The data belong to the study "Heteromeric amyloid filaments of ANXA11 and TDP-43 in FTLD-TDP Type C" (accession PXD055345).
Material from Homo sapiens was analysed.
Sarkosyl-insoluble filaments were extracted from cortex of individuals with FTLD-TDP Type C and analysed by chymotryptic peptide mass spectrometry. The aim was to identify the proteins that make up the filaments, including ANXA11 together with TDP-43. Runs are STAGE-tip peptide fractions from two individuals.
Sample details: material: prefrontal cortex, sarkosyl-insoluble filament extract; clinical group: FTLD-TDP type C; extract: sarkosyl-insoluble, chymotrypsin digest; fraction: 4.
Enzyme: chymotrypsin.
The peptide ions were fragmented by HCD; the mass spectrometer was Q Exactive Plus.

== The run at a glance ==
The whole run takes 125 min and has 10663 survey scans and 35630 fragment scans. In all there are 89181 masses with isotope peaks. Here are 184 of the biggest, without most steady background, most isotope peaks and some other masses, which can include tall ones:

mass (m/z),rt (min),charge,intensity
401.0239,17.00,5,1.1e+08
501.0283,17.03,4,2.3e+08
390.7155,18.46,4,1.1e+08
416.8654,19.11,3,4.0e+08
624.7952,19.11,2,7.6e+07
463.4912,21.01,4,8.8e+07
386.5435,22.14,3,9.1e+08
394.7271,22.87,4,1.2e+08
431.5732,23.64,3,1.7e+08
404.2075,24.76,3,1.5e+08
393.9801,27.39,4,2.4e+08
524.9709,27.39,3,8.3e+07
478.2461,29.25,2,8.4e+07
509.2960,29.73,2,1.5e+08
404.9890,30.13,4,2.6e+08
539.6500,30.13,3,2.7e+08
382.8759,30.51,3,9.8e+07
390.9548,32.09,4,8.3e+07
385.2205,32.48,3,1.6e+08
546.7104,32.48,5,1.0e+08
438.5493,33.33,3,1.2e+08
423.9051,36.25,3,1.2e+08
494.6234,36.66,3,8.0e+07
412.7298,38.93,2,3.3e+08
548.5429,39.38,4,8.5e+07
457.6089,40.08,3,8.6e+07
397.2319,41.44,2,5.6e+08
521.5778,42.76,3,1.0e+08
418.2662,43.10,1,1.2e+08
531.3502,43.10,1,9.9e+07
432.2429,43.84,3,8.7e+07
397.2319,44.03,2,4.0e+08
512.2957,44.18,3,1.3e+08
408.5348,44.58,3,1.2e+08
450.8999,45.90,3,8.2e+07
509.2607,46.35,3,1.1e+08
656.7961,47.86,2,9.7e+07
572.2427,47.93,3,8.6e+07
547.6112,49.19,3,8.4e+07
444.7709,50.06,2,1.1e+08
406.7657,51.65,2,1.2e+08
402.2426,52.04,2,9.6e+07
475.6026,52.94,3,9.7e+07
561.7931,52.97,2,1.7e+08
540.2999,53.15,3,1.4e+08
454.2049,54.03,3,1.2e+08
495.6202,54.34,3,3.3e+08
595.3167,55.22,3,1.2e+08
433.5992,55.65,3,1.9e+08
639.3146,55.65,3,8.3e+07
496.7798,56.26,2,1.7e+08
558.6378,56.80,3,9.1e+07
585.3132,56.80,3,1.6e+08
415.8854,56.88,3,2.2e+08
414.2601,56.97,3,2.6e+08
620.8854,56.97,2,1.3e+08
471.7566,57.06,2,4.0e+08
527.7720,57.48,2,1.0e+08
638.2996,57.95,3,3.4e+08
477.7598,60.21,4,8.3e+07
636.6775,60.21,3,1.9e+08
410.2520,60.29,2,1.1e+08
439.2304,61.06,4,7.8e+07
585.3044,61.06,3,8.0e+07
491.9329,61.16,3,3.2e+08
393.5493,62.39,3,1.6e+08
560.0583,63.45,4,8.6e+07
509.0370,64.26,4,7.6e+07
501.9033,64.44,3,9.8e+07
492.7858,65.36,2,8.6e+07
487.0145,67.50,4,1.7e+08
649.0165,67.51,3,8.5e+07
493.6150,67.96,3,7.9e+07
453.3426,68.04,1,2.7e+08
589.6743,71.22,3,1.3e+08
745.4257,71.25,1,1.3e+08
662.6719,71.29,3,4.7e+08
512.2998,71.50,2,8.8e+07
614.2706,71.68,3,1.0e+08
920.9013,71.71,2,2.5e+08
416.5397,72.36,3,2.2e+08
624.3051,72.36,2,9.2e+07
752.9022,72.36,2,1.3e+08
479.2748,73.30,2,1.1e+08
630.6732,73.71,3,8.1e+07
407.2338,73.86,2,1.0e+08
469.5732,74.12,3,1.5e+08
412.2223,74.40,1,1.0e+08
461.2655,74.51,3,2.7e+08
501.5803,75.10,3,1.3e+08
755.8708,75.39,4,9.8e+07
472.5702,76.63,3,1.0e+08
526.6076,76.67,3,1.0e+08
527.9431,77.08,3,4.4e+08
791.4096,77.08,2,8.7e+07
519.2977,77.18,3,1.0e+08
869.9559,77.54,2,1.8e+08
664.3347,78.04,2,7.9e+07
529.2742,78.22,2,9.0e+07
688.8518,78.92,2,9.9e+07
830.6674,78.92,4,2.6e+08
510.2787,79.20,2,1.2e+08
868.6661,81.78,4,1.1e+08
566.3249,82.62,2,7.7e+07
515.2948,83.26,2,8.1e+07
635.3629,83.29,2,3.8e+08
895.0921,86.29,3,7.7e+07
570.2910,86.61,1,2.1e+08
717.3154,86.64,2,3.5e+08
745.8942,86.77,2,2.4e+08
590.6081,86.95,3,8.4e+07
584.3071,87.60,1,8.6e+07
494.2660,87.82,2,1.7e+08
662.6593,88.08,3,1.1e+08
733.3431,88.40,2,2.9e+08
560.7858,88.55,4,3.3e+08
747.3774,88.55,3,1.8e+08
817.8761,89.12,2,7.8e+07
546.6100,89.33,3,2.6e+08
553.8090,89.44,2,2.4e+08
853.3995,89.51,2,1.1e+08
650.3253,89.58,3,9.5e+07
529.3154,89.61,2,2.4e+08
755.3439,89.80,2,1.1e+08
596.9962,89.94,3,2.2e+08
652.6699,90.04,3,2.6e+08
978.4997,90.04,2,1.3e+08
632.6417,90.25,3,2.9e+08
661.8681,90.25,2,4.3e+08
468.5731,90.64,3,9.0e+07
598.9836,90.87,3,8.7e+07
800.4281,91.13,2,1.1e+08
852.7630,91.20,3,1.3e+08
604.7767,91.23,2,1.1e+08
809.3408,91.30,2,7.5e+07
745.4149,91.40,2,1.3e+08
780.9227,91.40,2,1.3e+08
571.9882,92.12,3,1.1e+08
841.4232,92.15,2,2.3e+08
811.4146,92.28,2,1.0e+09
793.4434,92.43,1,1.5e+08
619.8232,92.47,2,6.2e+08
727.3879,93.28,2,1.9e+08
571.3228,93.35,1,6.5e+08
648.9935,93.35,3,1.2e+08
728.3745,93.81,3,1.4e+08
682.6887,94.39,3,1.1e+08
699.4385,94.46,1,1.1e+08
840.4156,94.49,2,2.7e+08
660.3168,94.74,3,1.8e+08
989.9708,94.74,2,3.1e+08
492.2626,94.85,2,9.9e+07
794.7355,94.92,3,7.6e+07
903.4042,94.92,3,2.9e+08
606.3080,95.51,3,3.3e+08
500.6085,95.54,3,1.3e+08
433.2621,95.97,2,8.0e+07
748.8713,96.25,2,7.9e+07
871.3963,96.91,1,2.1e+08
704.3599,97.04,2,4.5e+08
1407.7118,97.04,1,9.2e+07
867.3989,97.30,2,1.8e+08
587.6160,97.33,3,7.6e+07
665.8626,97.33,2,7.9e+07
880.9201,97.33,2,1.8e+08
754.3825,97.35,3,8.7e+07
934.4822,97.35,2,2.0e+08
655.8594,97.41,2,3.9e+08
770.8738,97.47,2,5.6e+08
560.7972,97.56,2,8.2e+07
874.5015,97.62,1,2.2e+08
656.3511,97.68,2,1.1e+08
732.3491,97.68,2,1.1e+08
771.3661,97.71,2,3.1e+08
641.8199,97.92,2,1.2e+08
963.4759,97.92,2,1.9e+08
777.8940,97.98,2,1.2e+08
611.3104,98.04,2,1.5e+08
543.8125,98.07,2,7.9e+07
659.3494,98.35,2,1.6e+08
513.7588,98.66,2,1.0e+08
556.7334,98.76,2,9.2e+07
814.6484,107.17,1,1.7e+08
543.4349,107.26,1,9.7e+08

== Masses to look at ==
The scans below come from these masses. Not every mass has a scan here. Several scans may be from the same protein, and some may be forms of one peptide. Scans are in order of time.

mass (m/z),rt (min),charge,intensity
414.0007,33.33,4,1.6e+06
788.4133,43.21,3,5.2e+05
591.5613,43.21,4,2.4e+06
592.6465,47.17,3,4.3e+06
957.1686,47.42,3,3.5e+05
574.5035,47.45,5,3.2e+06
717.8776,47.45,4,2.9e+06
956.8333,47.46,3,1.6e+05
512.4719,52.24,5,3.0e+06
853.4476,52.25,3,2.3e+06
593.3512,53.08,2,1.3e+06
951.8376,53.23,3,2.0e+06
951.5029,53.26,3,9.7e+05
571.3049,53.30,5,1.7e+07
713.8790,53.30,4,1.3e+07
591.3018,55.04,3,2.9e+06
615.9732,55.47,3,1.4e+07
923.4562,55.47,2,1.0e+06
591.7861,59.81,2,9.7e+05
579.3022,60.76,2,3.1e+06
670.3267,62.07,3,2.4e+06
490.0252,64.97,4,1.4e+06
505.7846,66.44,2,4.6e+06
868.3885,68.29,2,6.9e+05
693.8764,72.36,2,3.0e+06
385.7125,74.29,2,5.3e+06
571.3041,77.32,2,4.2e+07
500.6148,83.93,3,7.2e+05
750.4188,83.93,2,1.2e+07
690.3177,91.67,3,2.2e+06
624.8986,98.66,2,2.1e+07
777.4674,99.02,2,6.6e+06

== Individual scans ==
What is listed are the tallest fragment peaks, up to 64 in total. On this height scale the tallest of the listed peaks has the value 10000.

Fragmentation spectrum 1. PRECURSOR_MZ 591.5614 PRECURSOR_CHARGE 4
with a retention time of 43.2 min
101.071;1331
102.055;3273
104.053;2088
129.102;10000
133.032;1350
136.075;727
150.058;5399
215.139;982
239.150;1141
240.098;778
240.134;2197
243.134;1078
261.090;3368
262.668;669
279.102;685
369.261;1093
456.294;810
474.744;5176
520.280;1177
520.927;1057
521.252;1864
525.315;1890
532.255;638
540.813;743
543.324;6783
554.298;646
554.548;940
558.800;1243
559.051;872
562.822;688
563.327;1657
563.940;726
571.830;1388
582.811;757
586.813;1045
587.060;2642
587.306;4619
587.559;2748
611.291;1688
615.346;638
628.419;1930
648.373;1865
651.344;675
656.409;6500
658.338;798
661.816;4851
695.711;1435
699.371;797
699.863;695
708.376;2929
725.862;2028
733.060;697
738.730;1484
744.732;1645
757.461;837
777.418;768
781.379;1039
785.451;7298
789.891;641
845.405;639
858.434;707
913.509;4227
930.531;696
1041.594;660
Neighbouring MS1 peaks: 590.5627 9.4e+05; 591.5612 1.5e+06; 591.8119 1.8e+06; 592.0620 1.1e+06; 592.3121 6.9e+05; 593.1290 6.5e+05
Ions assigned: y1 (150.058); y2 (279.102); y4 (520.280); y5 (648.373); y6 (777.418); y8++ (474.744); y9++ (532.255); y11++ (611.291); y12++ (661.816); y13++ (725.862); y14++ (789.891); b3 (369.261); b4 (456.294); b5 (543.324); b6 (656.409); b7 (785.451); b8 (913.509); b9 (1041.594); b10++ (571.830); b11++ (615.346); b13++ (708.376); b16++ (858.434); b19+++ (695.711); b20+++ (738.730); y2-H2O (261.090); y14-NH3++ (781.379); y15-H2O++ (845.405); b2-NH3 (239.150); b5-H2O (525.315); b10-H2O++ (562.822); b13-H2O++ (699.371); b13-NH3++ (699.863); a7 (757.461); precursor-H2O++++ (587.060); precursor-NH3++++ (587.306); int IE-CO (215.139); int IE (243.134); immonium Q (101.071); immonium E (102.055); immonium M (104.053); precursor-NH3++++ isotope (587.559)
Putative peptide: RVISSIEQKTSADGNEKKIEM
Confidence: 99%
Close rivals: n/a
Protein: 14-3-3 protein gamma (YWHAG, P61981)

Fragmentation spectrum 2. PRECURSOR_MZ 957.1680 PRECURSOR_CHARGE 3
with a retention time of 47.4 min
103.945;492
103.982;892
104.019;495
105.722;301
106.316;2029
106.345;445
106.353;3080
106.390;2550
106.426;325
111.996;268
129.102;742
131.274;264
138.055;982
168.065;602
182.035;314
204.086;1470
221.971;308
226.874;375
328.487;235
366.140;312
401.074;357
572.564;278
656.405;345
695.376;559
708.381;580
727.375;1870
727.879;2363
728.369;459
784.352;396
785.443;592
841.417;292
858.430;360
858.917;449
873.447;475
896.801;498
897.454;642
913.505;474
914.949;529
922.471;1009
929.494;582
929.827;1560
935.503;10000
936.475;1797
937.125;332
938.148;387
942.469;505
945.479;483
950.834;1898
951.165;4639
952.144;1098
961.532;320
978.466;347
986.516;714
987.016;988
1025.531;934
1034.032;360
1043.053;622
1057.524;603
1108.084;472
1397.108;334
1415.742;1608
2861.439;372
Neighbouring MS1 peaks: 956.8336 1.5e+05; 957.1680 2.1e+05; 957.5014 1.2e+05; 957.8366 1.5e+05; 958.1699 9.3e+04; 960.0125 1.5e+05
Ions assigned: y6 (784.352); y7 (897.454); y8 (1025.531); y12++ (727.375); b6 (656.405); b7 (785.443); b8 (913.505); b13 (1415.742); b13++ (708.381); b16++ (858.430); b17++ (922.471); b18++ (986.516); b19++ (1043.053); y12-CH4SO++ (695.376); y18-NH3++ (1034.032); b14-H2O++ (727.879); b14-NH3++ (728.369); precursor-H2O+++ (950.834); precursor-NH3+++ (951.165); b18++ isotope (987.016)
Putative peptide: RVISSIEQKTSADGNEKKIEM[+15.9949]VRAY at M+1
Confidence: 90%
Close rivals: n/a
Protein: 14-3-3 protein gamma (YWHAG, P61981)

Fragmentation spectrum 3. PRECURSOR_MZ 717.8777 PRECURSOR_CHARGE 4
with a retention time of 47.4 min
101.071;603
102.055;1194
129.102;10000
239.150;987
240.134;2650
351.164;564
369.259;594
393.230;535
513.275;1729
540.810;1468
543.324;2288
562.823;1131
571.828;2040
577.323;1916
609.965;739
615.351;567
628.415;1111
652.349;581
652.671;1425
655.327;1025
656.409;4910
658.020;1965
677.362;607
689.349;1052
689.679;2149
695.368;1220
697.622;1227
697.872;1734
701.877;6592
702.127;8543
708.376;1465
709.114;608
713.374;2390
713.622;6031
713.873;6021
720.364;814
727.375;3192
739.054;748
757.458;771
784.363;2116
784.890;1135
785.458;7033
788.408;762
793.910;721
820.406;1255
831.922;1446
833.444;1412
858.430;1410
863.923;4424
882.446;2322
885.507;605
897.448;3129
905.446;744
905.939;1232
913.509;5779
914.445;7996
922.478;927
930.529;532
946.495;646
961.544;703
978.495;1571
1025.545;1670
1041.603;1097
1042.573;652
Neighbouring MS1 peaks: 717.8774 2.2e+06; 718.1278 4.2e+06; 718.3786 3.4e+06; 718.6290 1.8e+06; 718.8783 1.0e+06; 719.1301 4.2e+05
Against scan 1, this peptide measures about 505.27 Da heavier. The peaks in common include scan 1's b6, b7, b8, b9, b10++, b11++, b13++ and b16++. Moved by the same mass, divided by the ion's charge: that scan's y1 to 655.327 (y5 here), y2 to 784.363 (y6 here), y4 to 1025.545 (y8 here), y8++ to 727.375 (y12++ here), y9++ to 784.890 (y13++ here).
Ions assigned: y5 (655.327); y6 (784.363); y7 (897.448); y8 (1025.545); y8++ (513.275); y9++ (577.323); y12++ (727.375); y13++ (784.890); y14++ (820.406); y15++ (863.923); y16++ (914.445); y16+++ (609.965); y17++ (978.495); y17+++ (652.671); b3 (369.259); b5 (543.324); b6 (656.409); b7 (785.458); b7++ (393.230); b8 (913.509); b9 (1041.603); b10++ (571.828); b11++ (615.351); b13++ (708.376); b15++ (793.910); b16++ (858.430); b17++ (922.478); b18+++ (658.020); y6-CH4SO (720.364); y8-CH4SO (961.544); y14-CH4SO++ (788.408); y15-CH4SO++ (831.922); y16-CH4SO++ (882.446); y16-H2O++ (905.446); y16-NH3++ (905.939); y17-CH4SO++ (946.495); b2-NH3 (239.150); b10-H2O++ (562.823); a6 (628.415); a7 (757.458); precursor-CH4SO++++ (701.877); precursor-H2O++++ (713.374); precursor-NH3++++ (713.622); immonium Q (101.071); immonium E (102.055); precursor-CH4SO++++ isotope (702.127); precursor-NH3++++ isotope (713.873)
Putative peptide: RVISSIEQKTSADGNEKKIEM[+15.9949]VRAY
Confidence: 99%
Close rivals: n/a
Protein: 14-3-3 protein gamma (YWHAG, P61981)

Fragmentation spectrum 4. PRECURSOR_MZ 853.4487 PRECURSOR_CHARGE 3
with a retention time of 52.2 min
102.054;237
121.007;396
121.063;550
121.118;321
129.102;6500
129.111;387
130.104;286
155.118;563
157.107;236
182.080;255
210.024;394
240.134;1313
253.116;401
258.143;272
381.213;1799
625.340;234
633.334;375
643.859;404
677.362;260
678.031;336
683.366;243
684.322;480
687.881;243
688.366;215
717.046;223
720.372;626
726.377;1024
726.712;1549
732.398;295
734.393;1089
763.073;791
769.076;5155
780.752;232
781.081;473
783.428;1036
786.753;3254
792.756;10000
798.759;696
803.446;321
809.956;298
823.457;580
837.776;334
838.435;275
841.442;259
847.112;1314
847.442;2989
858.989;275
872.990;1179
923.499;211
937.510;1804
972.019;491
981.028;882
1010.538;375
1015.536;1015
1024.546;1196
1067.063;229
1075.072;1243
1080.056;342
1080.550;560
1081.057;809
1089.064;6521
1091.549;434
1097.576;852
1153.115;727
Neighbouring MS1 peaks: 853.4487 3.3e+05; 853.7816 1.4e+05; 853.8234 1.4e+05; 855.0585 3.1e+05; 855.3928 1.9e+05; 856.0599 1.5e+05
Ions assigned: y1 (182.080); y2 (253.116); y3 (381.213); y6 (684.322); y13++ (734.393); b5 (633.334); b6 (732.398); b7 (803.446); b12++ (687.881); b15++ (823.457); b16++ (872.990); b17++ (937.510); b18++ (981.028); b19++ (1024.546); b20++ (1089.064); b21++ (1153.115); b18-H2O++ (972.019); b19-H2O++ (1015.536); b20-H2O++ (1080.056); b20-NH3++ (1080.550); a1 (129.111); precursor-H2O+++ (847.112); precursor-NH3+++ (847.442); immonium E (102.054); b20-NH3++ isotope (1081.057)
Putative peptide: RYLAEVATGEKRATVVESSEKAY at M+1
Confidence: 99%
Close rivals: n/a
Protein: 14-3-3 protein gamma (YWHAG, P61981)

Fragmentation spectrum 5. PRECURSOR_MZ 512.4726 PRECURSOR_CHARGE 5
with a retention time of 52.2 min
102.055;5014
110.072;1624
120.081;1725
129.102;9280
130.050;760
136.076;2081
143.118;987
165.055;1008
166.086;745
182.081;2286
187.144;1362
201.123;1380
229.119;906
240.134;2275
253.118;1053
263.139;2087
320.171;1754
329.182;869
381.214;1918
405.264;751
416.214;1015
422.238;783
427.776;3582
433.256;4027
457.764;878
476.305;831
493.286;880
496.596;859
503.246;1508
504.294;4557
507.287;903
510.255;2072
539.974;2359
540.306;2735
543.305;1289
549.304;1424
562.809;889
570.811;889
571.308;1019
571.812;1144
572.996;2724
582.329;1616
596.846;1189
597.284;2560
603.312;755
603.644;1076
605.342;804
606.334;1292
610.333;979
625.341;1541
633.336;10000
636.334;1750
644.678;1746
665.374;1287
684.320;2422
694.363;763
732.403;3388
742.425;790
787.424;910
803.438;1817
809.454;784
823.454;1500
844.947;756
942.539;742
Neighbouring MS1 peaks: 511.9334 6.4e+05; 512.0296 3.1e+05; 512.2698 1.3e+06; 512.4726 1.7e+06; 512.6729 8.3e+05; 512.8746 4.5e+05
Ions assigned: y1 (182.081); y2 (253.118); y3 (381.214); y4 (510.255); y5 (597.284); y6 (684.320); b2 (320.171); b3 (433.256); b4 (504.294); b5 (633.336); b6 (732.403); b7 (803.438); b15++ (823.454); b15+++ (549.304); b16+++ (582.329); b17+++ (625.341); a3 (405.264); a5 (605.342); int TV (201.123); int EV (229.119); int EKA (329.182); int TGEK (416.214); immonium E (102.055); immonium Y (136.076)
Putative peptide: RYLAEVATGEKRATVVESSEKAY at M+1
Confidence: 99%
Close rivals: n/a
Protein: 14-3-3 protein gamma (YWHAG, P61981)

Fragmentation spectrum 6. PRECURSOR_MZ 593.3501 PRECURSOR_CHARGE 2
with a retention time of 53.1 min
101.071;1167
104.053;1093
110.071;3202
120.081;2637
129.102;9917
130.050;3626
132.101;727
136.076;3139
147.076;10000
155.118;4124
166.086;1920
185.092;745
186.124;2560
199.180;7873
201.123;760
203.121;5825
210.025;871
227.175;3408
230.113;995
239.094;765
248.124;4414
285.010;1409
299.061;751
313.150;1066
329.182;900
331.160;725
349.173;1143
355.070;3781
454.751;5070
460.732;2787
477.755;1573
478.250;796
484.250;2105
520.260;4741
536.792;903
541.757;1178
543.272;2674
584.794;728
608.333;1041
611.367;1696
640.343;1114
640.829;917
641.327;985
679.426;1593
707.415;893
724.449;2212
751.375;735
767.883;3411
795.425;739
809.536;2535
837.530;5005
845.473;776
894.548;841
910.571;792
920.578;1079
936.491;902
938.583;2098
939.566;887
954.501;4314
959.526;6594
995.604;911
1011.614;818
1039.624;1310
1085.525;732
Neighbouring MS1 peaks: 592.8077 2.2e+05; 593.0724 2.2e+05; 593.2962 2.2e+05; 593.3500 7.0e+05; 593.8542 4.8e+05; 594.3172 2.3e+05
Ions assigned: y1 (147.076); y2 (248.124); y3 (349.173); y7 (845.473); y8 (959.526); b2 (227.175); b5 (611.367); b6 (724.449); b7 (837.530); b8 (938.583); b9 (1039.624); y1-NH3 (130.050); y2-H2O (230.113); y3-H2O (331.160); b6-NH3 (707.415); b8-H2O (920.578); a2 (199.180); a7 (809.536); immonium Q (101.071)
Putative peptide: LINNRLITTQ
Confidence: 99%
Close rivals: n/a
Protein: ATP synthase F(0) complex subunit a (MT-ATP6, P00846)

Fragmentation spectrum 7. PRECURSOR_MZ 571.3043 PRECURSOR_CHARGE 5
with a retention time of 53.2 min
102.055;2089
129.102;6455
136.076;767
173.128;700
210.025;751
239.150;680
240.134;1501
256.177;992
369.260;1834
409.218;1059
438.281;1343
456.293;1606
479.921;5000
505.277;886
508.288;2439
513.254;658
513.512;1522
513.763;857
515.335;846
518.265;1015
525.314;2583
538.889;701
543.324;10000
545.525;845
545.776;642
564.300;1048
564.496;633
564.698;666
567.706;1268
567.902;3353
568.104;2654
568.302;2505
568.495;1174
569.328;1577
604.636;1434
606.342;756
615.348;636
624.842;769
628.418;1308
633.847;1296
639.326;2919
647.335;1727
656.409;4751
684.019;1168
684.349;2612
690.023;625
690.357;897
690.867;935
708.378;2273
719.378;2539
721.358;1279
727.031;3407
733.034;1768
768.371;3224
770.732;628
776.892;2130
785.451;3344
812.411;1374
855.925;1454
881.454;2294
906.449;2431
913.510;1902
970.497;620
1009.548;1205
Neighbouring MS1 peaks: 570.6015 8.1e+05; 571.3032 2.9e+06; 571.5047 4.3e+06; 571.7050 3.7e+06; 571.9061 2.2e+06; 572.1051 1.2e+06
Relative to scan 3, this peptide measures about 16.00 Da lighter. Shared peaks include scan 3's b3, b5, b6, b7, b8, b11++ and b13++. Moved by the same mass, divided by the ion's charge: that scan's y5 to 639.326, y6 to 768.371, y7 to 881.454, y8 to 1009.548, y8++ to 505.277.
Ions assigned: y3 (409.218); y4 (508.288); y5 (639.326); y6 (768.371); y7 (881.454); y8 (1009.548); y8++ (505.277); y9++ (569.328); y10++ (633.847); y11++ (690.867); y12++ (719.378); y12+++ (479.921); y13++ (776.892); y13+++ (518.265); y14++ (812.411); y15++ (855.925); y16++ (906.449); y16+++ (604.636); y17++ (970.497); y17+++ (647.335); y18+++ (690.023); y19+++ (733.034); y20+++ (770.732); b2 (256.177); b3 (369.260); b4 (456.293); b5 (543.324); b6 (656.409); b7 (785.451); b8 (913.510); b11++ (615.348); b13++ (708.378); y10-H2O++ (624.842); b2-NH3 (239.150); b4-H2O (438.281); b5-H2O (525.314); b11-H2O++ (606.342); a6 (628.418); precursor-H2O^5 (567.706); precursor-NH3^5 (567.902); immonium E (102.055); immonium Y (136.076); precursor-NH3^5 isotope (568.104); precursor-NH3^5 2nd isotope (568.302); y18+++ isotope (690.357)
Putative peptide: RVISSIEQKTSADGNEKKIEMVRAY
Confidence: 99%
Close rivals: n/a
Protein: 14-3-3 protein gamma (YWHAG, P61981)

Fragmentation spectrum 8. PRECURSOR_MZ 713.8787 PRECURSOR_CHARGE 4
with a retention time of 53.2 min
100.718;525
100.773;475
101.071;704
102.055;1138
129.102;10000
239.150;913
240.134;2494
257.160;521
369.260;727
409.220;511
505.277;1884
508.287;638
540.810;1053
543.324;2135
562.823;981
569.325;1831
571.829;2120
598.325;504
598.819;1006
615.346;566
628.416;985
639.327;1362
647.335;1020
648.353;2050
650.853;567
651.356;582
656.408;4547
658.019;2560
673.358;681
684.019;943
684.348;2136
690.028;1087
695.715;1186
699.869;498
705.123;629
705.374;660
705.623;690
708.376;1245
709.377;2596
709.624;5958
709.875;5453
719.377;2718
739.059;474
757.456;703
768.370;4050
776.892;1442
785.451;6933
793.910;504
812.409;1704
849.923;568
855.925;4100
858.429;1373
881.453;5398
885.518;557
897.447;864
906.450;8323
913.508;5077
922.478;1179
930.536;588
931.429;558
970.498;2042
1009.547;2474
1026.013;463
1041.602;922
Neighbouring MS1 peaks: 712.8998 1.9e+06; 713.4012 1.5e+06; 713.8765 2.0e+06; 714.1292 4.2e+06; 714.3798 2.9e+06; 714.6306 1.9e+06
Same neutral mass as scan 7, in a different charge state and at about the same time. Shared peaks include that scan's y9++, y12++, y13++, y14++, y15++, y16++, y17++ and y17+++.
Ions assigned: y3 (409.220); y4 (508.287); y5 (639.327); y6 (768.370); y7 (881.453); y8 (1009.547); y8++ (505.277); y9++ (569.325); y12++ (719.377); y13++ (776.892); y14++ (812.409); y15++ (855.925); y16++ (906.450); y17++ (970.498); y17+++ (647.335); b3 (369.260); b5 (543.324); b6 (656.408); b7 (785.451); b8 (913.508); b9 (1041.602); b10++ (571.829); b11++ (615.346); b13++ (708.376); b15++ (793.910); b16++ (858.429); b17++ (922.478); b18+++ (658.019); b19+++ (695.715); y16-H2O++ (897.447); y18-NH3++ (1026.013); b2-NH3 (239.150); b10-H2O++ (562.823); b13-NH3++ (699.869); b16-NH3++ (849.923); a6 (628.416); a7 (757.456); a8 (885.518); precursor-H2O++++ (709.377); precursor-NH3++++ (709.624); int QK (257.160); immonium Q (101.071); immonium E (102.055); precursor-NH3++++ isotope (709.875)
Putative peptide: RVISSIEQKTSADGNEKKIEMVRAY
Confidence: 99%
Close rivals: n/a
Protein: 14-3-3 protein gamma (YWHAG, P61981)

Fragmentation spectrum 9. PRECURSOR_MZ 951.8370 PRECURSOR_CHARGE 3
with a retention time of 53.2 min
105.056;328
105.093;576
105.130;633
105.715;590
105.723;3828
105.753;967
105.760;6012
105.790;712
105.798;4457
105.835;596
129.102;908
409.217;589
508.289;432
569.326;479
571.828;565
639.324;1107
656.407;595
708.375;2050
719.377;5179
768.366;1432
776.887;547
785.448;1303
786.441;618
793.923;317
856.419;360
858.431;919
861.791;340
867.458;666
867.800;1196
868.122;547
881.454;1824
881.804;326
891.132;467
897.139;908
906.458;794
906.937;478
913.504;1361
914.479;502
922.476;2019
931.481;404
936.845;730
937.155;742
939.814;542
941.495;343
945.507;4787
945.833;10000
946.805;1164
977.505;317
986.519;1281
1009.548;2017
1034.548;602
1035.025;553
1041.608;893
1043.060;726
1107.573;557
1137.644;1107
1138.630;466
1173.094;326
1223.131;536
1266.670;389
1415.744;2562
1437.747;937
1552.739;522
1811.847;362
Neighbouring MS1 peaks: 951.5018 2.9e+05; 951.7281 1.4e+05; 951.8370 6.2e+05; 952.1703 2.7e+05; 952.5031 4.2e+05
Ions assigned: y3 (409.217); y4 (508.289); y5 (639.324); y6 (768.366); y7 (881.454); y8 (1009.548); y9 (1137.644); y9++ (569.326); y10 (1266.670); y12 (1437.747); y12++ (719.377); y13++ (776.887); y16++ (906.458); b6 (656.407); b7 (785.448); b8 (913.504); b9 (1041.608); b10++ (571.828); b13 (1415.744); b13++ (708.375); b16++ (858.431); b17++ (922.476); b18++ (986.519); b19++ (1043.060); b20++ (1107.573); b21++ (1173.094); b18-H2O++ (977.505); precursor-H2O+++ (945.507); precursor-NH3+++ (945.833)
Putative peptide: RVISSIEQKTSADGNEKKIEMVRAY at M+1
Confidence: 99%
Close rivals: n/a
Protein: 14-3-3 protein gamma (YWHAG, P61981)

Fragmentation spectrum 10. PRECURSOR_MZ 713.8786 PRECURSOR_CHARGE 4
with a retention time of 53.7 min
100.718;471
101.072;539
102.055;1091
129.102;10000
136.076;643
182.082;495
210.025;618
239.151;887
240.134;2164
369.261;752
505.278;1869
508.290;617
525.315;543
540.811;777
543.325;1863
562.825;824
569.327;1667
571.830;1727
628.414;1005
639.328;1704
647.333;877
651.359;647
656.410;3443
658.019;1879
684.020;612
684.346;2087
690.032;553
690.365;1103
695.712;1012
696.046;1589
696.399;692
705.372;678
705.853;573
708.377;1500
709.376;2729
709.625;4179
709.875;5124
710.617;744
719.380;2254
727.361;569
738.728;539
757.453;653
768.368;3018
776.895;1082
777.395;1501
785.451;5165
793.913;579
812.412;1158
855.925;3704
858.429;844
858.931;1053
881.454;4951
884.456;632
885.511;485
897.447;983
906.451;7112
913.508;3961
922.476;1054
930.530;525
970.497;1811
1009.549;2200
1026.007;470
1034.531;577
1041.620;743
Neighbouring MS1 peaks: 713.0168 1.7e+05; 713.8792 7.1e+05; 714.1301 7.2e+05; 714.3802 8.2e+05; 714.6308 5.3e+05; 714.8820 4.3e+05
The same neutral mass as scan 7, in a different charge state. Shared peaks include scan 7's y9++, y12++, y13++, y14++, y15++, y16++, y17++ and y17+++.
Ions assigned: y1 (182.082); y4 (508.290); y5 (639.328); y6 (768.368); y7 (881.454); y8 (1009.549); y8++ (505.278); y9++ (569.327); y12++ (719.380); y13++ (776.895); y14++ (812.412); y15++ (855.925); y16++ (906.451); y17++ (970.497); y17+++ (647.333); y18++ (1034.531); b3 (369.261); b5 (543.325); b6 (656.410); b7 (785.451); b8 (913.508); b10++ (571.830); b13++ (708.377); b15++ (793.913); b16++ (858.429); b17++ (922.476); b18+++ (658.019); b19+++ (695.712); b20+++ (738.728); y16-H2O++ (897.447); y18-NH3++ (1026.007); b2-NH3 (239.151); b5-H2O (525.315); b10-H2O++ (562.825); a6 (628.414); a7 (757.453); a8 (885.511); precursor-H2O++++ (709.376); precursor-NH3++++ (709.625); immonium Q (101.072); immonium E (102.055); immonium Y (136.076); b19+++ isotope (696.046); precursor-NH3++++ isotope (709.875); y13++ isotope (777.395); b16++ isotope (858.931)
Putative peptide: RVISSIEQKTSADGNEKKIEMVRAY
Confidence: 99%
Close rivals: n/a
Protein: 14-3-3 protein gamma (YWHAG, P61981)

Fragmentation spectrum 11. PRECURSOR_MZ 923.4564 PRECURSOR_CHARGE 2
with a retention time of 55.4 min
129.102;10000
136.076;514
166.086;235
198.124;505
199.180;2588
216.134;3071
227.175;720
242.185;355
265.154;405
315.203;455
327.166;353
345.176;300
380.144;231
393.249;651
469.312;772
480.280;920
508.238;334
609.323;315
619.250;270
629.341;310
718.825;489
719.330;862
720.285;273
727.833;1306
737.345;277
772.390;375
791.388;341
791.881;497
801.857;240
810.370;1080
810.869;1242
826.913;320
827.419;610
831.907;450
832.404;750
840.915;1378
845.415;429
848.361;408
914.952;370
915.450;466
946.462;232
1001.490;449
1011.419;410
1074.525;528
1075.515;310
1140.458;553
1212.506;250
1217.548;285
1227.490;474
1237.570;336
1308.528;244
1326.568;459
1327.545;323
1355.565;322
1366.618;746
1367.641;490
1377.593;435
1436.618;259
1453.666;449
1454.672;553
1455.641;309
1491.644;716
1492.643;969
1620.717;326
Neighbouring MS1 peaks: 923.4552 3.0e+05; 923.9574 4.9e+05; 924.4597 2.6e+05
Ions assigned: y1 (166.086); y2 (265.154); y3 (393.249); y4 (480.280); y5 (609.323); y6 (772.390); y8 (1001.490); y11 (1377.593); y12 (1491.644); y13++ (810.370); b2 (227.175); b4 (469.312); b5 (629.341); b7 (845.415); b8 (946.462); b9 (1074.525); b11 (1366.618); b12 (1453.666); b13++ (791.388); b14++ (840.915); y13-NH3++ (801.857); b12-NH3 (1436.618); b12-NH3++ (718.825); b14-H2O++ (831.907); b14-NH3++ (832.404); a2 (199.180); int SK-H2O (198.124); int SK (216.134); int IK (242.185); int SKV (315.203); int ESK-H2O (327.166); int ESK (345.176); int YES (380.144); int YESK (508.238); immonium Y (136.076); y13++ isotope (810.869); b12 isotope (1454.672); y12 isotope (1492.643)
Putative peptide: LIKNC[+57.0215]SETQYESKVF
Confidence: 99%
Close rivals: n/a
Protein: 14-3-3 protein gamma (YWHAG, P61981)

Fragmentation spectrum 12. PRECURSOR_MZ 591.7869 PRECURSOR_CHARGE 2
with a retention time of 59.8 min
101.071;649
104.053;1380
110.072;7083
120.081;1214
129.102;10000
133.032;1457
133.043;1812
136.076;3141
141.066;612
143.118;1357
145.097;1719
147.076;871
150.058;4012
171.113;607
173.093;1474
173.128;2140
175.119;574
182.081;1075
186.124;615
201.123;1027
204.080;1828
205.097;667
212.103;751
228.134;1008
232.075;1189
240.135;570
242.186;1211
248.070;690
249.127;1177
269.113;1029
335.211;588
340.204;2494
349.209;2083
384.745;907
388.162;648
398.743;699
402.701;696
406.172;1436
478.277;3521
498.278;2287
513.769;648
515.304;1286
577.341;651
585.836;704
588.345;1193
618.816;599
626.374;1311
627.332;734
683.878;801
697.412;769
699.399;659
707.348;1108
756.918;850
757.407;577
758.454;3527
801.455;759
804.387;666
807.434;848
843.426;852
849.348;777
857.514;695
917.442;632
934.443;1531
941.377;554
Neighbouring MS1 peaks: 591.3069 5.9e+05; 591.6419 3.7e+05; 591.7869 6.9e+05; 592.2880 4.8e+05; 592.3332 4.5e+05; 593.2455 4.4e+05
Ions assigned: y1 (150.058); y2 (249.127); y8 (941.377); b2 (242.186); b8 (934.443); immonium M (104.053); immonium C(cam) (133.043); immonium Y (136.076)
Putative peptide: IKAPNYSC[+57.0215]VM
Confidence: 40%
Close rivals: n/a
Protein: mRNA export factor RAE1 (RAE1, P78406), if the peptide is right

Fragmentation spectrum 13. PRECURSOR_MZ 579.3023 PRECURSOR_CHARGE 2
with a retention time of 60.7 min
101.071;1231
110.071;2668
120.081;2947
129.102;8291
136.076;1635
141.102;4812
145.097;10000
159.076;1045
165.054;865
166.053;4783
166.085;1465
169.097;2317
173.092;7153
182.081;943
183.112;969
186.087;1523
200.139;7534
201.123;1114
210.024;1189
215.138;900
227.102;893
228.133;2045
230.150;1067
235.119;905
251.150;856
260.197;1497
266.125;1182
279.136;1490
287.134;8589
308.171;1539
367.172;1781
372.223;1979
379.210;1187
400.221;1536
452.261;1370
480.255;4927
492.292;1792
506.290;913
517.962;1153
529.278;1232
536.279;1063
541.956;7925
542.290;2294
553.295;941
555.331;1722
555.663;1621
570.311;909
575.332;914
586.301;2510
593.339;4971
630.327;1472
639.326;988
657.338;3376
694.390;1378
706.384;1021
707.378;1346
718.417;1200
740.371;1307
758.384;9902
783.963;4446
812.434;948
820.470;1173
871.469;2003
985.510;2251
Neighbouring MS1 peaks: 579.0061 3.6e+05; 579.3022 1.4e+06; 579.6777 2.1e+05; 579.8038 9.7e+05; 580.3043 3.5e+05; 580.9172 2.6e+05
Ions assigned: y1 (166.053); y2 (279.136); y4 (529.278); y5 (586.301); y6 (657.338); y7 (758.384); y8 (871.469); y9 (985.510); b2 (173.092); b3 (287.134); b4 (400.221); y2-CH4SO (215.138); y6-CH4SO (593.339); y7-CH4SO (694.390); y7-H2O (740.371); a2 (145.097); a4 (372.223); int AGH (266.125); int GHL (308.171); int TAGH (367.172); int AGHL (379.210); immonium H (110.071)
Putative peptide: TANITAGHLLM[+15.9949]
Confidence: 99%
Close rivals: n/a
Protein: ATP synthase F(0) complex subunit a (MT-ATP6, P00846)

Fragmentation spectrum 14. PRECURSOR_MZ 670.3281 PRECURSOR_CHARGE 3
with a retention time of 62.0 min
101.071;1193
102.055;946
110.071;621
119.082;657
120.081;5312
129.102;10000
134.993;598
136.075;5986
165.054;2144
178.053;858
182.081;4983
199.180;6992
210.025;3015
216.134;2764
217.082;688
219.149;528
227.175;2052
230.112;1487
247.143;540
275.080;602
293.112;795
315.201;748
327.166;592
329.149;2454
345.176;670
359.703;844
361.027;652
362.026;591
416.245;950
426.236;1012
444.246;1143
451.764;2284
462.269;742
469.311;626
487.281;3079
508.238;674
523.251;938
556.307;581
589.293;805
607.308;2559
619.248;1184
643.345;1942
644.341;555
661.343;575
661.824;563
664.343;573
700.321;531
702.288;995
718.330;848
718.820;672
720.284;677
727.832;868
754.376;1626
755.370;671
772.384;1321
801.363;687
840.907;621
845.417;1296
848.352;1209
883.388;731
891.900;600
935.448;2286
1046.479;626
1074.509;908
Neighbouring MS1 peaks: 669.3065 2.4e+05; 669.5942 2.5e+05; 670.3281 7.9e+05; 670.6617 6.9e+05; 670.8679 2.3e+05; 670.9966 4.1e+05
Relative to scan 11, this peptide measures about 163.06 Da heavier. The peaks in common include scan 11's b2, b4, b7, b9 and b14++. Shifted by that mass: scan 11's y1 to 329.149 (y2 here), y3 to 556.307 (y4 here), y4 to 643.345 (y5 here), y5 to 772.384 (y6 here), y6 to 935.448 (y7 here).
Ions assigned: y1 (182.081); y2 (329.149); y4 (556.307); y5 (643.345); y6 (772.384); y7 (935.448); y14++ (891.900); b2 (227.175); b4 (469.311); b7 (845.417); b9 (1074.509); b14++ (840.907); y6-H2O (754.376); y8-NH3 (1046.479); y8-H2O++ (523.251); y14-NH3++ (883.388); b12-H2O++ (718.330); b12-NH3++ (718.820); a2 (199.180); int SK (216.134); int SE (217.082); int VF-CO (219.149); int TQ (230.112); int VF (247.143); int NC[+57.0215] (275.080); int YE (293.112); int SKV (315.201); int ESK-H2O (327.166); int ESK (345.176); int ESKV (444.246); int SKVF (462.269); int YESK (508.238); immonium Q (101.071); immonium E (102.055); immonium F (120.081); immonium Y (136.075)
Putative peptide: LIKNC[+57.0215]SETQYESKVFY
Confidence: 99%
Close rivals: n/a
Protein: 14-3-3 protein gamma (YWHAG, P61981)

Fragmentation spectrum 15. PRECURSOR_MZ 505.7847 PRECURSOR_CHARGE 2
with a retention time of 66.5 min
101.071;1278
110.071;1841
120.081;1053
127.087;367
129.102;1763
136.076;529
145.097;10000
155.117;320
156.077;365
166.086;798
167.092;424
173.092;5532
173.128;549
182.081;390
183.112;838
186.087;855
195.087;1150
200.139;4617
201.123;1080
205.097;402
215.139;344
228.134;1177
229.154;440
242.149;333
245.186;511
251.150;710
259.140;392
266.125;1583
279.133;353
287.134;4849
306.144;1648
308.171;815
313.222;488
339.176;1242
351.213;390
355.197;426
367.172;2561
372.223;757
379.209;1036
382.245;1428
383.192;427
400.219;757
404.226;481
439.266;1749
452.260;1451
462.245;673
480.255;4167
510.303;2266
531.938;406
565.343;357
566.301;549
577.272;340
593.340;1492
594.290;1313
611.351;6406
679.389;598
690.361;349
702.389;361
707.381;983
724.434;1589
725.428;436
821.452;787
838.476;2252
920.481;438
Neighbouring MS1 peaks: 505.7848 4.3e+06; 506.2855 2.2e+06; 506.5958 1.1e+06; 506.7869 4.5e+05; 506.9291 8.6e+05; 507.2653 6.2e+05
Against scan 13, this peptide measures about 147.04 Da lighter. The peaks in common include that scan's b2, b3 and b4. Shifted by that mass: scan 13's y4 to 382.245 (y3 here), y5 to 439.266 (y4 here), y6 to 510.303 (y5 here), y7 to 611.351 (y6 here), y8 to 724.434 (y7 here).
Ions assigned: y2 (245.186); y3 (382.245); y4 (439.266); y5 (510.303); y6 (611.351); y7 (724.434); y8 (838.476); b2 (173.092); b3 (287.134); b4 (400.219); y6-H2O (593.340); y8-NH3 (821.452); b4-NH3 (383.192); a2 (145.097); a3 (259.140); a4 (372.223); int GH-CO (167.092); int AN (186.087); int GH (195.087); int NI-CO (200.139); int IT (215.139); int NI (228.134); int HL (251.150); int AGH (266.125); int GHL (308.171); int TAGH (367.172); int AGHL (379.209); immonium H (110.071)
Putative peptide: TANITAGHLL
Confidence: 99%
Close rivals: n/a
Protein: ATP synthase F(0) complex subunit a (MT-ATP6, P00846)

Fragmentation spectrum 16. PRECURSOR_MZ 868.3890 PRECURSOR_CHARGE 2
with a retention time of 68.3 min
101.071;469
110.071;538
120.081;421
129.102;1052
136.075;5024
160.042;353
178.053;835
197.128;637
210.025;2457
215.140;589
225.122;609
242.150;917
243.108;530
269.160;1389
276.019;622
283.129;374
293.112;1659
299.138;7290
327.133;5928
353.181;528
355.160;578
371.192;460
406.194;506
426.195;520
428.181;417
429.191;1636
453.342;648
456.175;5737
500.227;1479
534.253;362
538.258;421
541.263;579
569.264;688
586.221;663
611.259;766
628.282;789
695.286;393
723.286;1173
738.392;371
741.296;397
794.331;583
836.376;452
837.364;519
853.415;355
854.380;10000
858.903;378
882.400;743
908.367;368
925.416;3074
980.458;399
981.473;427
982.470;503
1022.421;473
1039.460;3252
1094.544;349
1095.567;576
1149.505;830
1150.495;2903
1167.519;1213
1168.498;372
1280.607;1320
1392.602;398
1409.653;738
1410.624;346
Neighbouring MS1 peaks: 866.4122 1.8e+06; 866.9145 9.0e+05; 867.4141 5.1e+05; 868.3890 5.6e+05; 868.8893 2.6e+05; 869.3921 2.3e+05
Ions assigned: y2 (269.160); y3 (429.191); y4 (500.227); y5 (628.282); y7 (854.380); y8 (925.416); y9 (1039.460); y10 (1167.519); y11 (1280.607); y12 (1409.653); b2 (327.133); b3 (456.175); b4 (569.264); b7 (882.400); y5-NH3 (611.259); y7-H2O (836.376); y10-H2O (1149.505); y10-NH3 (1150.495); b6-NH3 (794.331); a2 (299.138); a3 (428.181); a4 (541.263); int IQ (242.150); int QN (243.108); int YE (293.112); int EIQ-H2O (353.181); int PEQ (355.160); int EIQ (371.192); int YEI (406.194); int APEQ (426.195); int YEIQ (534.253); int PEQAC[+57.0215]H (723.286); immonium Q (101.071); immonium H (110.071); immonium Y (136.075)
Putative peptide: YYEIQNAPEQAC[+57.0215]HL
Confidence: 99%
Close rivals: n/a
Protein: 14-3-3 protein gamma (YWHAG, P61981)

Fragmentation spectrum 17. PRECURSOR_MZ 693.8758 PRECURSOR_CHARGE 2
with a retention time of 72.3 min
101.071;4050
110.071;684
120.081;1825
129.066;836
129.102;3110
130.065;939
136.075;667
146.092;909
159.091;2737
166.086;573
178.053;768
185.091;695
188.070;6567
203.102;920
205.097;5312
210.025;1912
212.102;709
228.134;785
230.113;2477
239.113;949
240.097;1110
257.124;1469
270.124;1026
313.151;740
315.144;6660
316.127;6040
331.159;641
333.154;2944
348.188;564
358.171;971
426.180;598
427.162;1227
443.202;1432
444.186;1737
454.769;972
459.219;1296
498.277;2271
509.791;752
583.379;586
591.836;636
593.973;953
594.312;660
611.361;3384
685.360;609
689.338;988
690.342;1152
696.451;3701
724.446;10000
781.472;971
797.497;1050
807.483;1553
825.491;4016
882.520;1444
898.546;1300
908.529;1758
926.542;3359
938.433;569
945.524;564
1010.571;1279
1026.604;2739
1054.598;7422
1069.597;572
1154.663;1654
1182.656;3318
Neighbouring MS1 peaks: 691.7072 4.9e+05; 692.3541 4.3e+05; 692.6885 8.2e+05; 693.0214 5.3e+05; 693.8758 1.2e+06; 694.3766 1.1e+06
Ions assigned: y1 (205.097); y2 (333.154); b2 (228.134); b4 (498.277); b5 (611.361); b6 (724.446); b7 (825.491); b8 (926.542); b9 (1054.598); b10 (1182.656); b10++ (591.836); y2-H2O (315.144); y2-NH3 (316.127); y3-H2O (443.202); y3-NH3 (444.186); b7-H2O (807.483); b8-H2O (908.529); b8-H2O++ (454.769); a6 (696.451); a7 (797.497); a8 (898.546); a9 (1026.604); a10 (1154.663); precursor-NH3++ (685.360); int TT-H2O (185.091); int TT (203.102); int TQ-H2O (212.102); int TQ (230.113); int QQ (257.124); int TTQ-H2O (313.151); int TTQ (331.159); int TQQ (358.171); int TTQQ (459.219); immonium Q (101.071); immonium W (159.091)
Putative peptide: INNRLITTQQW
Confidence: 99%
Close rivals: n/a
Protein: ATP synthase F(0) complex subunit a (MT-ATP6, P00846)

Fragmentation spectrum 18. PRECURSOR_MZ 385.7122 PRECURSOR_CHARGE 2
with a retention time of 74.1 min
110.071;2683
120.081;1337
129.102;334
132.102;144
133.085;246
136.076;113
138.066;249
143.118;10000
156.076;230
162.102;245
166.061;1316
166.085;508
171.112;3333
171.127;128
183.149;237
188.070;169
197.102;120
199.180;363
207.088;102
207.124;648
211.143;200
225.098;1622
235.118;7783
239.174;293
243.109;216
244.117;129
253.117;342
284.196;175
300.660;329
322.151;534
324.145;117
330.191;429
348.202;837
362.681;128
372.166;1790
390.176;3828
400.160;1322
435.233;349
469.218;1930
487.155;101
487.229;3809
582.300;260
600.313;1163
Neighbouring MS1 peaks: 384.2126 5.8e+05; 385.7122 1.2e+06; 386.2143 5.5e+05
Ions assigned: y1 (166.085); y2 (253.117); y3 (390.176); y4 (487.229); y4++ (244.117); y5 (600.313); y5++ (300.660); b2 (171.112); b3 (284.196); y3-H2O (372.166); y4-H2O (469.218); y5-H2O (582.300); a2 (143.118); int LP-CO (183.149); int HS-CO (197.102); int HS-H2O (207.088); int PH-CO (207.124); int LP (211.143); int HS (225.098); int PH (235.118); int PHS (322.151); int LPH (348.202); int LPHS (435.233); immonium H (110.071); immonium F (120.081)
Putative peptide: GLLPHSF
Confidence: 98%
Close rivals: n/a
Protein: ATP synthase F(0) complex subunit a (MT-ATP6, P00846)

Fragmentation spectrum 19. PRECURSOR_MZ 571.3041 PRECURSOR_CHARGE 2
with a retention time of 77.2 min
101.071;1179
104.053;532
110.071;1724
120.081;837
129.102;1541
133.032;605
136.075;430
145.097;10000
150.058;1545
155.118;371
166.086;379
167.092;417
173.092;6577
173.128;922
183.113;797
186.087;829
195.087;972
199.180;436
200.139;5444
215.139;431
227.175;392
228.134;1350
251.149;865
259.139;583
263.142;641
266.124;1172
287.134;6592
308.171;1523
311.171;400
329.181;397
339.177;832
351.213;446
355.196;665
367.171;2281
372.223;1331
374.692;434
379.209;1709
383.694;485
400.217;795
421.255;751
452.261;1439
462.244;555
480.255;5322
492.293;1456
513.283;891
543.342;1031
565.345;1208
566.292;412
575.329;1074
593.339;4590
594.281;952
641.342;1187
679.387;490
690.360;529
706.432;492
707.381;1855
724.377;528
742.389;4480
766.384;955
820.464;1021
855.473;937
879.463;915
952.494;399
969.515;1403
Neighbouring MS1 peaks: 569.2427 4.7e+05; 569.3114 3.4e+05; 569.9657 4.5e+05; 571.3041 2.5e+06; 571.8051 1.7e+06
Against scan 13, this peptide measures about 16.00 Da lighter. The peaks in common include scan 13's b2, b3 and b4. Shifted by that mass: that scan's y1 to 150.058, y2 to 263.142, y4 to 513.283, y6 to 641.342, y7 to 742.389.
Ions assigned: y1 (150.058); y2 (263.142); y4 (513.283); y6 (641.342); y7 (742.389); y8 (855.473); y9 (969.515); b2 (173.092); b3 (287.134); b4 (400.217); b8 (766.384); b8++ (383.694); b9 (879.463); y7-H2O (724.377); y9-NH3 (952.494); b8-H2O++ (374.692); a2 (145.097); a3 (259.139); a4 (372.223); int GH-CO (167.092); int AN (186.087); int GH (195.087); int LL-CO (199.180); int NI-CO (200.139); int IT (215.139); int LL (227.175); int NI (228.134); int HL (251.149); int AGH (266.124); int GHL (308.171); int NIT-H2O (311.171); int NIT (329.181); int TAGH (367.171); int AGHL (379.209); int GHLL (421.255); immonium M (104.053); immonium H (110.071)
Putative peptide: TANITAGHLLM
Confidence: 99%
Close rivals: n/a
Protein: ATP synthase F(0) complex subunit a (MT-ATP6, P00846)

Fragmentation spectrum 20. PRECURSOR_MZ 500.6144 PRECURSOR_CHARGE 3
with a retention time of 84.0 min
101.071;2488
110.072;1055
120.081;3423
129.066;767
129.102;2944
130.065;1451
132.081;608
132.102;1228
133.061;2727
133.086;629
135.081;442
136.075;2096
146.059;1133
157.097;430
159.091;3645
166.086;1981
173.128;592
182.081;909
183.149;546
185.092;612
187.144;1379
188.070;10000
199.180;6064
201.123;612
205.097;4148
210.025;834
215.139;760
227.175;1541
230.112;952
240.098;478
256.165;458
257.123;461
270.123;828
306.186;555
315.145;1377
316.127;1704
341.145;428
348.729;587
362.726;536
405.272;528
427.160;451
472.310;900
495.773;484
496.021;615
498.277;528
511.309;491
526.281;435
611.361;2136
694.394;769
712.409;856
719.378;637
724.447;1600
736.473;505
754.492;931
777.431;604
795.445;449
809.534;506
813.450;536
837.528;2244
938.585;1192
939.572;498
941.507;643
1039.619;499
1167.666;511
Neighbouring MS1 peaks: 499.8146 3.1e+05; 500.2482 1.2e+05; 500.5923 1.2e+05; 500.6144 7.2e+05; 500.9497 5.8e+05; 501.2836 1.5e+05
Relative to scan 17, the neutral mass is about 113.08 Da heavier. Recurring here: that scan's y1. Shifted by that mass: that scan's b4 to 611.361 (b5 here), b5 to 724.447 (b6 here), b6 to 837.528 (b7 here), b7 to 938.585 (b8 here), b8 to 1039.619 (b9 here).
Ions assigned: y1 (205.097); b2 (227.175); b5 (611.361); b5++ (306.186); b6 (724.447); b6++ (362.726); b7 (837.528); b8 (938.585); b9 (1039.619); b10 (1167.666); y2-H2O (315.145); y2-NH3 (316.127); b9-H2O++ (511.309); a2 (199.180); a7 (809.534); int INNR (498.277); immonium Q (101.071); immonium W (159.091)
Putative peptide: LINNRLITTQQW
Confidence: 99%
Close rivals: n/a
Protein: ATP synthase F(0) complex subunit a (MT-ATP6, P00846)

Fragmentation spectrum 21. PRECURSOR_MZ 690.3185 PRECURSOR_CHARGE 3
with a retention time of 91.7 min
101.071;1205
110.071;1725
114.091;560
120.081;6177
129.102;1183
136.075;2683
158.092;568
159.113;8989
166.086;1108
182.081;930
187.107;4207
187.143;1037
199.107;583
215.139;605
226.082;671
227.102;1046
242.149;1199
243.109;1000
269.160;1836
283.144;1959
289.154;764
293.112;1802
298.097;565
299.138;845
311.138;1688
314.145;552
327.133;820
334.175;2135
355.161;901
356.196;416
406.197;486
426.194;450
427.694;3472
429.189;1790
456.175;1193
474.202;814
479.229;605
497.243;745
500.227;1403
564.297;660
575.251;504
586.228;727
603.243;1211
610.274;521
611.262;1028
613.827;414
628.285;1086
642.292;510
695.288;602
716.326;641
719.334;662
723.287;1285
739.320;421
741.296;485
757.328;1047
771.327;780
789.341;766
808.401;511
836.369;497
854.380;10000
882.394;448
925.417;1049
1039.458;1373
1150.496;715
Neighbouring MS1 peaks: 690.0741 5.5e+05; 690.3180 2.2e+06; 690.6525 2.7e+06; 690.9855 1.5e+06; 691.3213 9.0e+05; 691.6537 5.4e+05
Against scan 16, the neutral mass is about 333.17 Da heavier. Recurring here: scan 16's y2, y3, y4, y5, y7, y8 and y9. Moved by the same mass: that scan's b3 to 789.341 (b6 here).
Ions assigned: y2 (269.160); y3 (429.189); y4 (500.227); y5 (628.285); y6 (757.328); y7 (854.380); y7++ (427.694); y8 (925.417); y9 (1039.458); b2 (187.107); b3 (334.175); b4 (497.243); b6 (789.341); y1-H2O (114.091); y5-NH3 (611.262); y6-H2O (739.320); y7-H2O (836.369); y10-NH3 (1150.496); b4-H2O (479.229); b5-H2O (642.292); b6-H2O (771.327); a2 (159.113); int PE-CO (199.107); int PE (227.102); int IQ (242.149); int QN (243.109); int FY-CO (283.144); int YE (293.112); int C[+57.0215]H (298.097); int YY-CO (299.138); int FY (311.138); int QNA (314.145); int YY (327.133); int PEQ (355.161); int YEI (406.197); int APEQ (426.194); int YYE (456.175); int FYY (474.202); int PEQAC[+57.0215] (586.228); int FYYE (603.243); int PEQAC[+57.0215]H (723.287); immonium Q (101.071); immonium H (110.071); immonium F (120.081); immonium Y (136.075)
Putative peptide: SVFYYEIQNAPEQAC[+57.0215]HL
Confidence: 99%
Close rivals: n/a
Protein: 14-3-3 protein gamma (YWHAG, P61981)

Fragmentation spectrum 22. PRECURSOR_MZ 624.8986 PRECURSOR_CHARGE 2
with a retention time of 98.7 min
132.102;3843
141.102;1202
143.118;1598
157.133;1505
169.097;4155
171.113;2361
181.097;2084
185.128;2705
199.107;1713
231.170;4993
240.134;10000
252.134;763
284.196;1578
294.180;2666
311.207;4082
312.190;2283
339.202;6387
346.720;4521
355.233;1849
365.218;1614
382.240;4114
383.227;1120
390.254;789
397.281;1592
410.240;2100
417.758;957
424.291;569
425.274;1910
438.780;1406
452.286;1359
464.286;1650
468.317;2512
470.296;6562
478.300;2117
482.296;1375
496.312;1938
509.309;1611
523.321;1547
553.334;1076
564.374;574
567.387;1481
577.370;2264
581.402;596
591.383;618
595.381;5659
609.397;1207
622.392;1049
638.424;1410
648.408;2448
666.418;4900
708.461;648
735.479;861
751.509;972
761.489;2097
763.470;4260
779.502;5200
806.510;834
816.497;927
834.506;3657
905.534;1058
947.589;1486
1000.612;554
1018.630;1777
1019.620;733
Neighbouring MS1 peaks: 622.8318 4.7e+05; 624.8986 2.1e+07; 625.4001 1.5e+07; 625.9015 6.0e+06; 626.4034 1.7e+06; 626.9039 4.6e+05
Ions assigned: y1 (132.102); y2 (231.170); y5 (470.296); b2 (185.128); b4 (383.227); b5 (496.312); b6 (609.397); b7 (666.418); b8 (779.502); b10 (947.589); b11 (1018.630); y3-H2O (284.196); y4-H2O (355.233); b4-H2O (365.218); b5-H2O (478.300); b6-H2O (591.383); b7-H2O (648.408); b8-H2O (761.489); b11-H2O (1000.612); a2 (157.133); a5 (468.317); a6 (581.402); a7 (638.424); a8 (751.509); int PAA (240.134); int PTI-H2O (294.180); int PTI (312.190); int GLPA (339.202); int ILGL (397.281); int PTIL (425.274); int PTILG (482.296); int PTILGL (595.381)
Putative peptide: IAPTILGLPAAVL
Confidence: 99%
Close rivals: n/a
Protein: ATP synthase F(0) complex subunit a (MT-ATP6, P00846)

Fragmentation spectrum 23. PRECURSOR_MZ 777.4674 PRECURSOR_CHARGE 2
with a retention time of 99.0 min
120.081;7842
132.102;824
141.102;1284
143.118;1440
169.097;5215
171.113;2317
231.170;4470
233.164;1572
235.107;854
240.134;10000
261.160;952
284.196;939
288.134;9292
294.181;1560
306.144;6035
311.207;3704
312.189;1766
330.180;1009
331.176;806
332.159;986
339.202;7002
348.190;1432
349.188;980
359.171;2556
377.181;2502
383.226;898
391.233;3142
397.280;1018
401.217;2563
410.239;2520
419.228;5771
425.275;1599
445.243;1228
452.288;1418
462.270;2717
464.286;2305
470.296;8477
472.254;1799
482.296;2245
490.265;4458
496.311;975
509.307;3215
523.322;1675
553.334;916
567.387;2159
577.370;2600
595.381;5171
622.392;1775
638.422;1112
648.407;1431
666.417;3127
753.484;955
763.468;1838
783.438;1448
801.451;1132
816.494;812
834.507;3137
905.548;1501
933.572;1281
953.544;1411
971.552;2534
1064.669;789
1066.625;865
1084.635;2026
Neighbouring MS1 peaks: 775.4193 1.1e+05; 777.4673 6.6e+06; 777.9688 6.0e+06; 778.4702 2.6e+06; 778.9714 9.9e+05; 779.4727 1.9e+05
Against scan 22, the neutral mass is about 305.14 Da heavier. Recurring here: that scan's y1, y2 and y5. Moved by the same mass: scan 22's b2 to 490.265 (b5 here), b5 to 801.451 (b8 here), b7 to 971.552 (b10 here), b8 to 1084.635 (b11 here).
Ions assigned: y1 (132.102); y2 (231.170); y5 (470.296); y8 (753.484); y11 (1064.669); b3 (306.144); b4 (419.228); b5 (490.265); b8 (801.451); b10 (971.552); b11 (1084.635); y3-H2O (284.196); b3-H2O (288.134); b4-H2O (401.217); b5-H2O (472.254); b8-H2O (783.438); b10-H2O (953.544); b11-H2O (1066.625); a4 (391.233); a5 (462.270); int PAA (240.134); int PTI-H2O (294.181); int PTI (312.189); int SFI-H2O (330.180); int GLPA (339.202); int SFI (348.190); int IAPT (383.226); int ILGL (397.280); int PTIL (425.275); int PTILG (482.296); int PTILGL (595.381); immonium F (120.081)
Putative peptide: ASFIAPTILGLPAAVL
Confidence: 99%
Close rivals: n/a
Protein: ATP synthase F(0) complex subunit a (MT-ATP6, P00846)

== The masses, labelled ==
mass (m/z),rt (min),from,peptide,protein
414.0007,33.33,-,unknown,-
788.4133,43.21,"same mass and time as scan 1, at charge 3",RVISSIEQKTSADGNEKKIEM,YWHAG
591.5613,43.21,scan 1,RVISSIEQKTSADGNEKKIEM,YWHAG
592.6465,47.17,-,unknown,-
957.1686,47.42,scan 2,RVISSIEQKTSADGNEKKIEM[+15.9949]VRAY at M+1,YWHAG
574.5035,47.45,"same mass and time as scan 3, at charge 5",RVISSIEQKTSADGNEKKIEM[+15.9949]VRAY,YWHAG
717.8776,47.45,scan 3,RVISSIEQKTSADGNEKKIEM[+15.9949]VRAY,YWHAG
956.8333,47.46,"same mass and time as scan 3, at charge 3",RVISSIEQKTSADGNEKKIEM[+15.9949]VRAY,YWHAG
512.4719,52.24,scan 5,RYLAEVATGEKRATVVESSEKAY at M+1,YWHAG
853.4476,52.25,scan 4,RYLAEVATGEKRATVVESSEKAY at M+1,YWHAG
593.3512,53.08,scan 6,LINNRLITTQ,MT-ATP6
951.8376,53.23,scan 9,RVISSIEQKTSADGNEKKIEMVRAY at M+1,YWHAG
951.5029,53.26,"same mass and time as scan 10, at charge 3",RVISSIEQKTSADGNEKKIEMVRAY,YWHAG
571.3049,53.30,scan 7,RVISSIEQKTSADGNEKKIEMVRAY,YWHAG
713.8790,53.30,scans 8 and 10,RVISSIEQKTSADGNEKKIEMVRAY,YWHAG
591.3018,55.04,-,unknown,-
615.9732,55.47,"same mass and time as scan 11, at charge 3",LIKNC[+57.0215]SETQYESKVF,YWHAG
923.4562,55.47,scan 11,LIKNC[+57.0215]SETQYESKVF,YWHAG
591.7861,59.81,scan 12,IKAPNYSC[+57.0215]VM (only a guess),"RAE1, if the peptide is right"
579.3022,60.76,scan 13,TANITAGHLLM[+15.9949],MT-ATP6
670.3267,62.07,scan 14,LIKNC[+57.0215]SETQYESKVFY,YWHAG
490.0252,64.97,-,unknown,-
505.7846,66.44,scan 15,TANITAGHLL,MT-ATP6
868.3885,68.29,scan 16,YYEIQNAPEQAC[+57.0215]HL,YWHAG
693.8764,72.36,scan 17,INNRLITTQQW,MT-ATP6
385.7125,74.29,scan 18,GLLPHSF,MT-ATP6
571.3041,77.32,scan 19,TANITAGHLLM,MT-ATP6
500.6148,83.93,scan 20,LINNRLITTQQW,MT-ATP6
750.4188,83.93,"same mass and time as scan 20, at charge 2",LINNRLITTQQW,MT-ATP6
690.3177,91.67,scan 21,SVFYYEIQNAPEQAC[+57.0215]HL,YWHAG
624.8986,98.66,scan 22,IAPTILGLPAAVL,MT-ATP6
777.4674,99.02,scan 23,ASFIAPTILGLPAAVL,MT-ATP6

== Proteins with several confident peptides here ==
- Scans 1, 2, 3, 4, 5, 7, 8, 9, 10, 11, 14, 16 and 21: 7 peptides of 14-3-3 protein gamma (YWHAG, P61981). These scans cover residues 61-85, 108-123, 132-154 and 180-196 of its 247 residues.
- Scans 6, 13, 15, 17, 18, 19, 20, 22 and 23: 8 peptides of ATP synthase F(0) complex subunit a (MT-ATP6, P00846). These scans cover residues 7-22, 37-48, 86-92 and 161-171 of its 226 residues.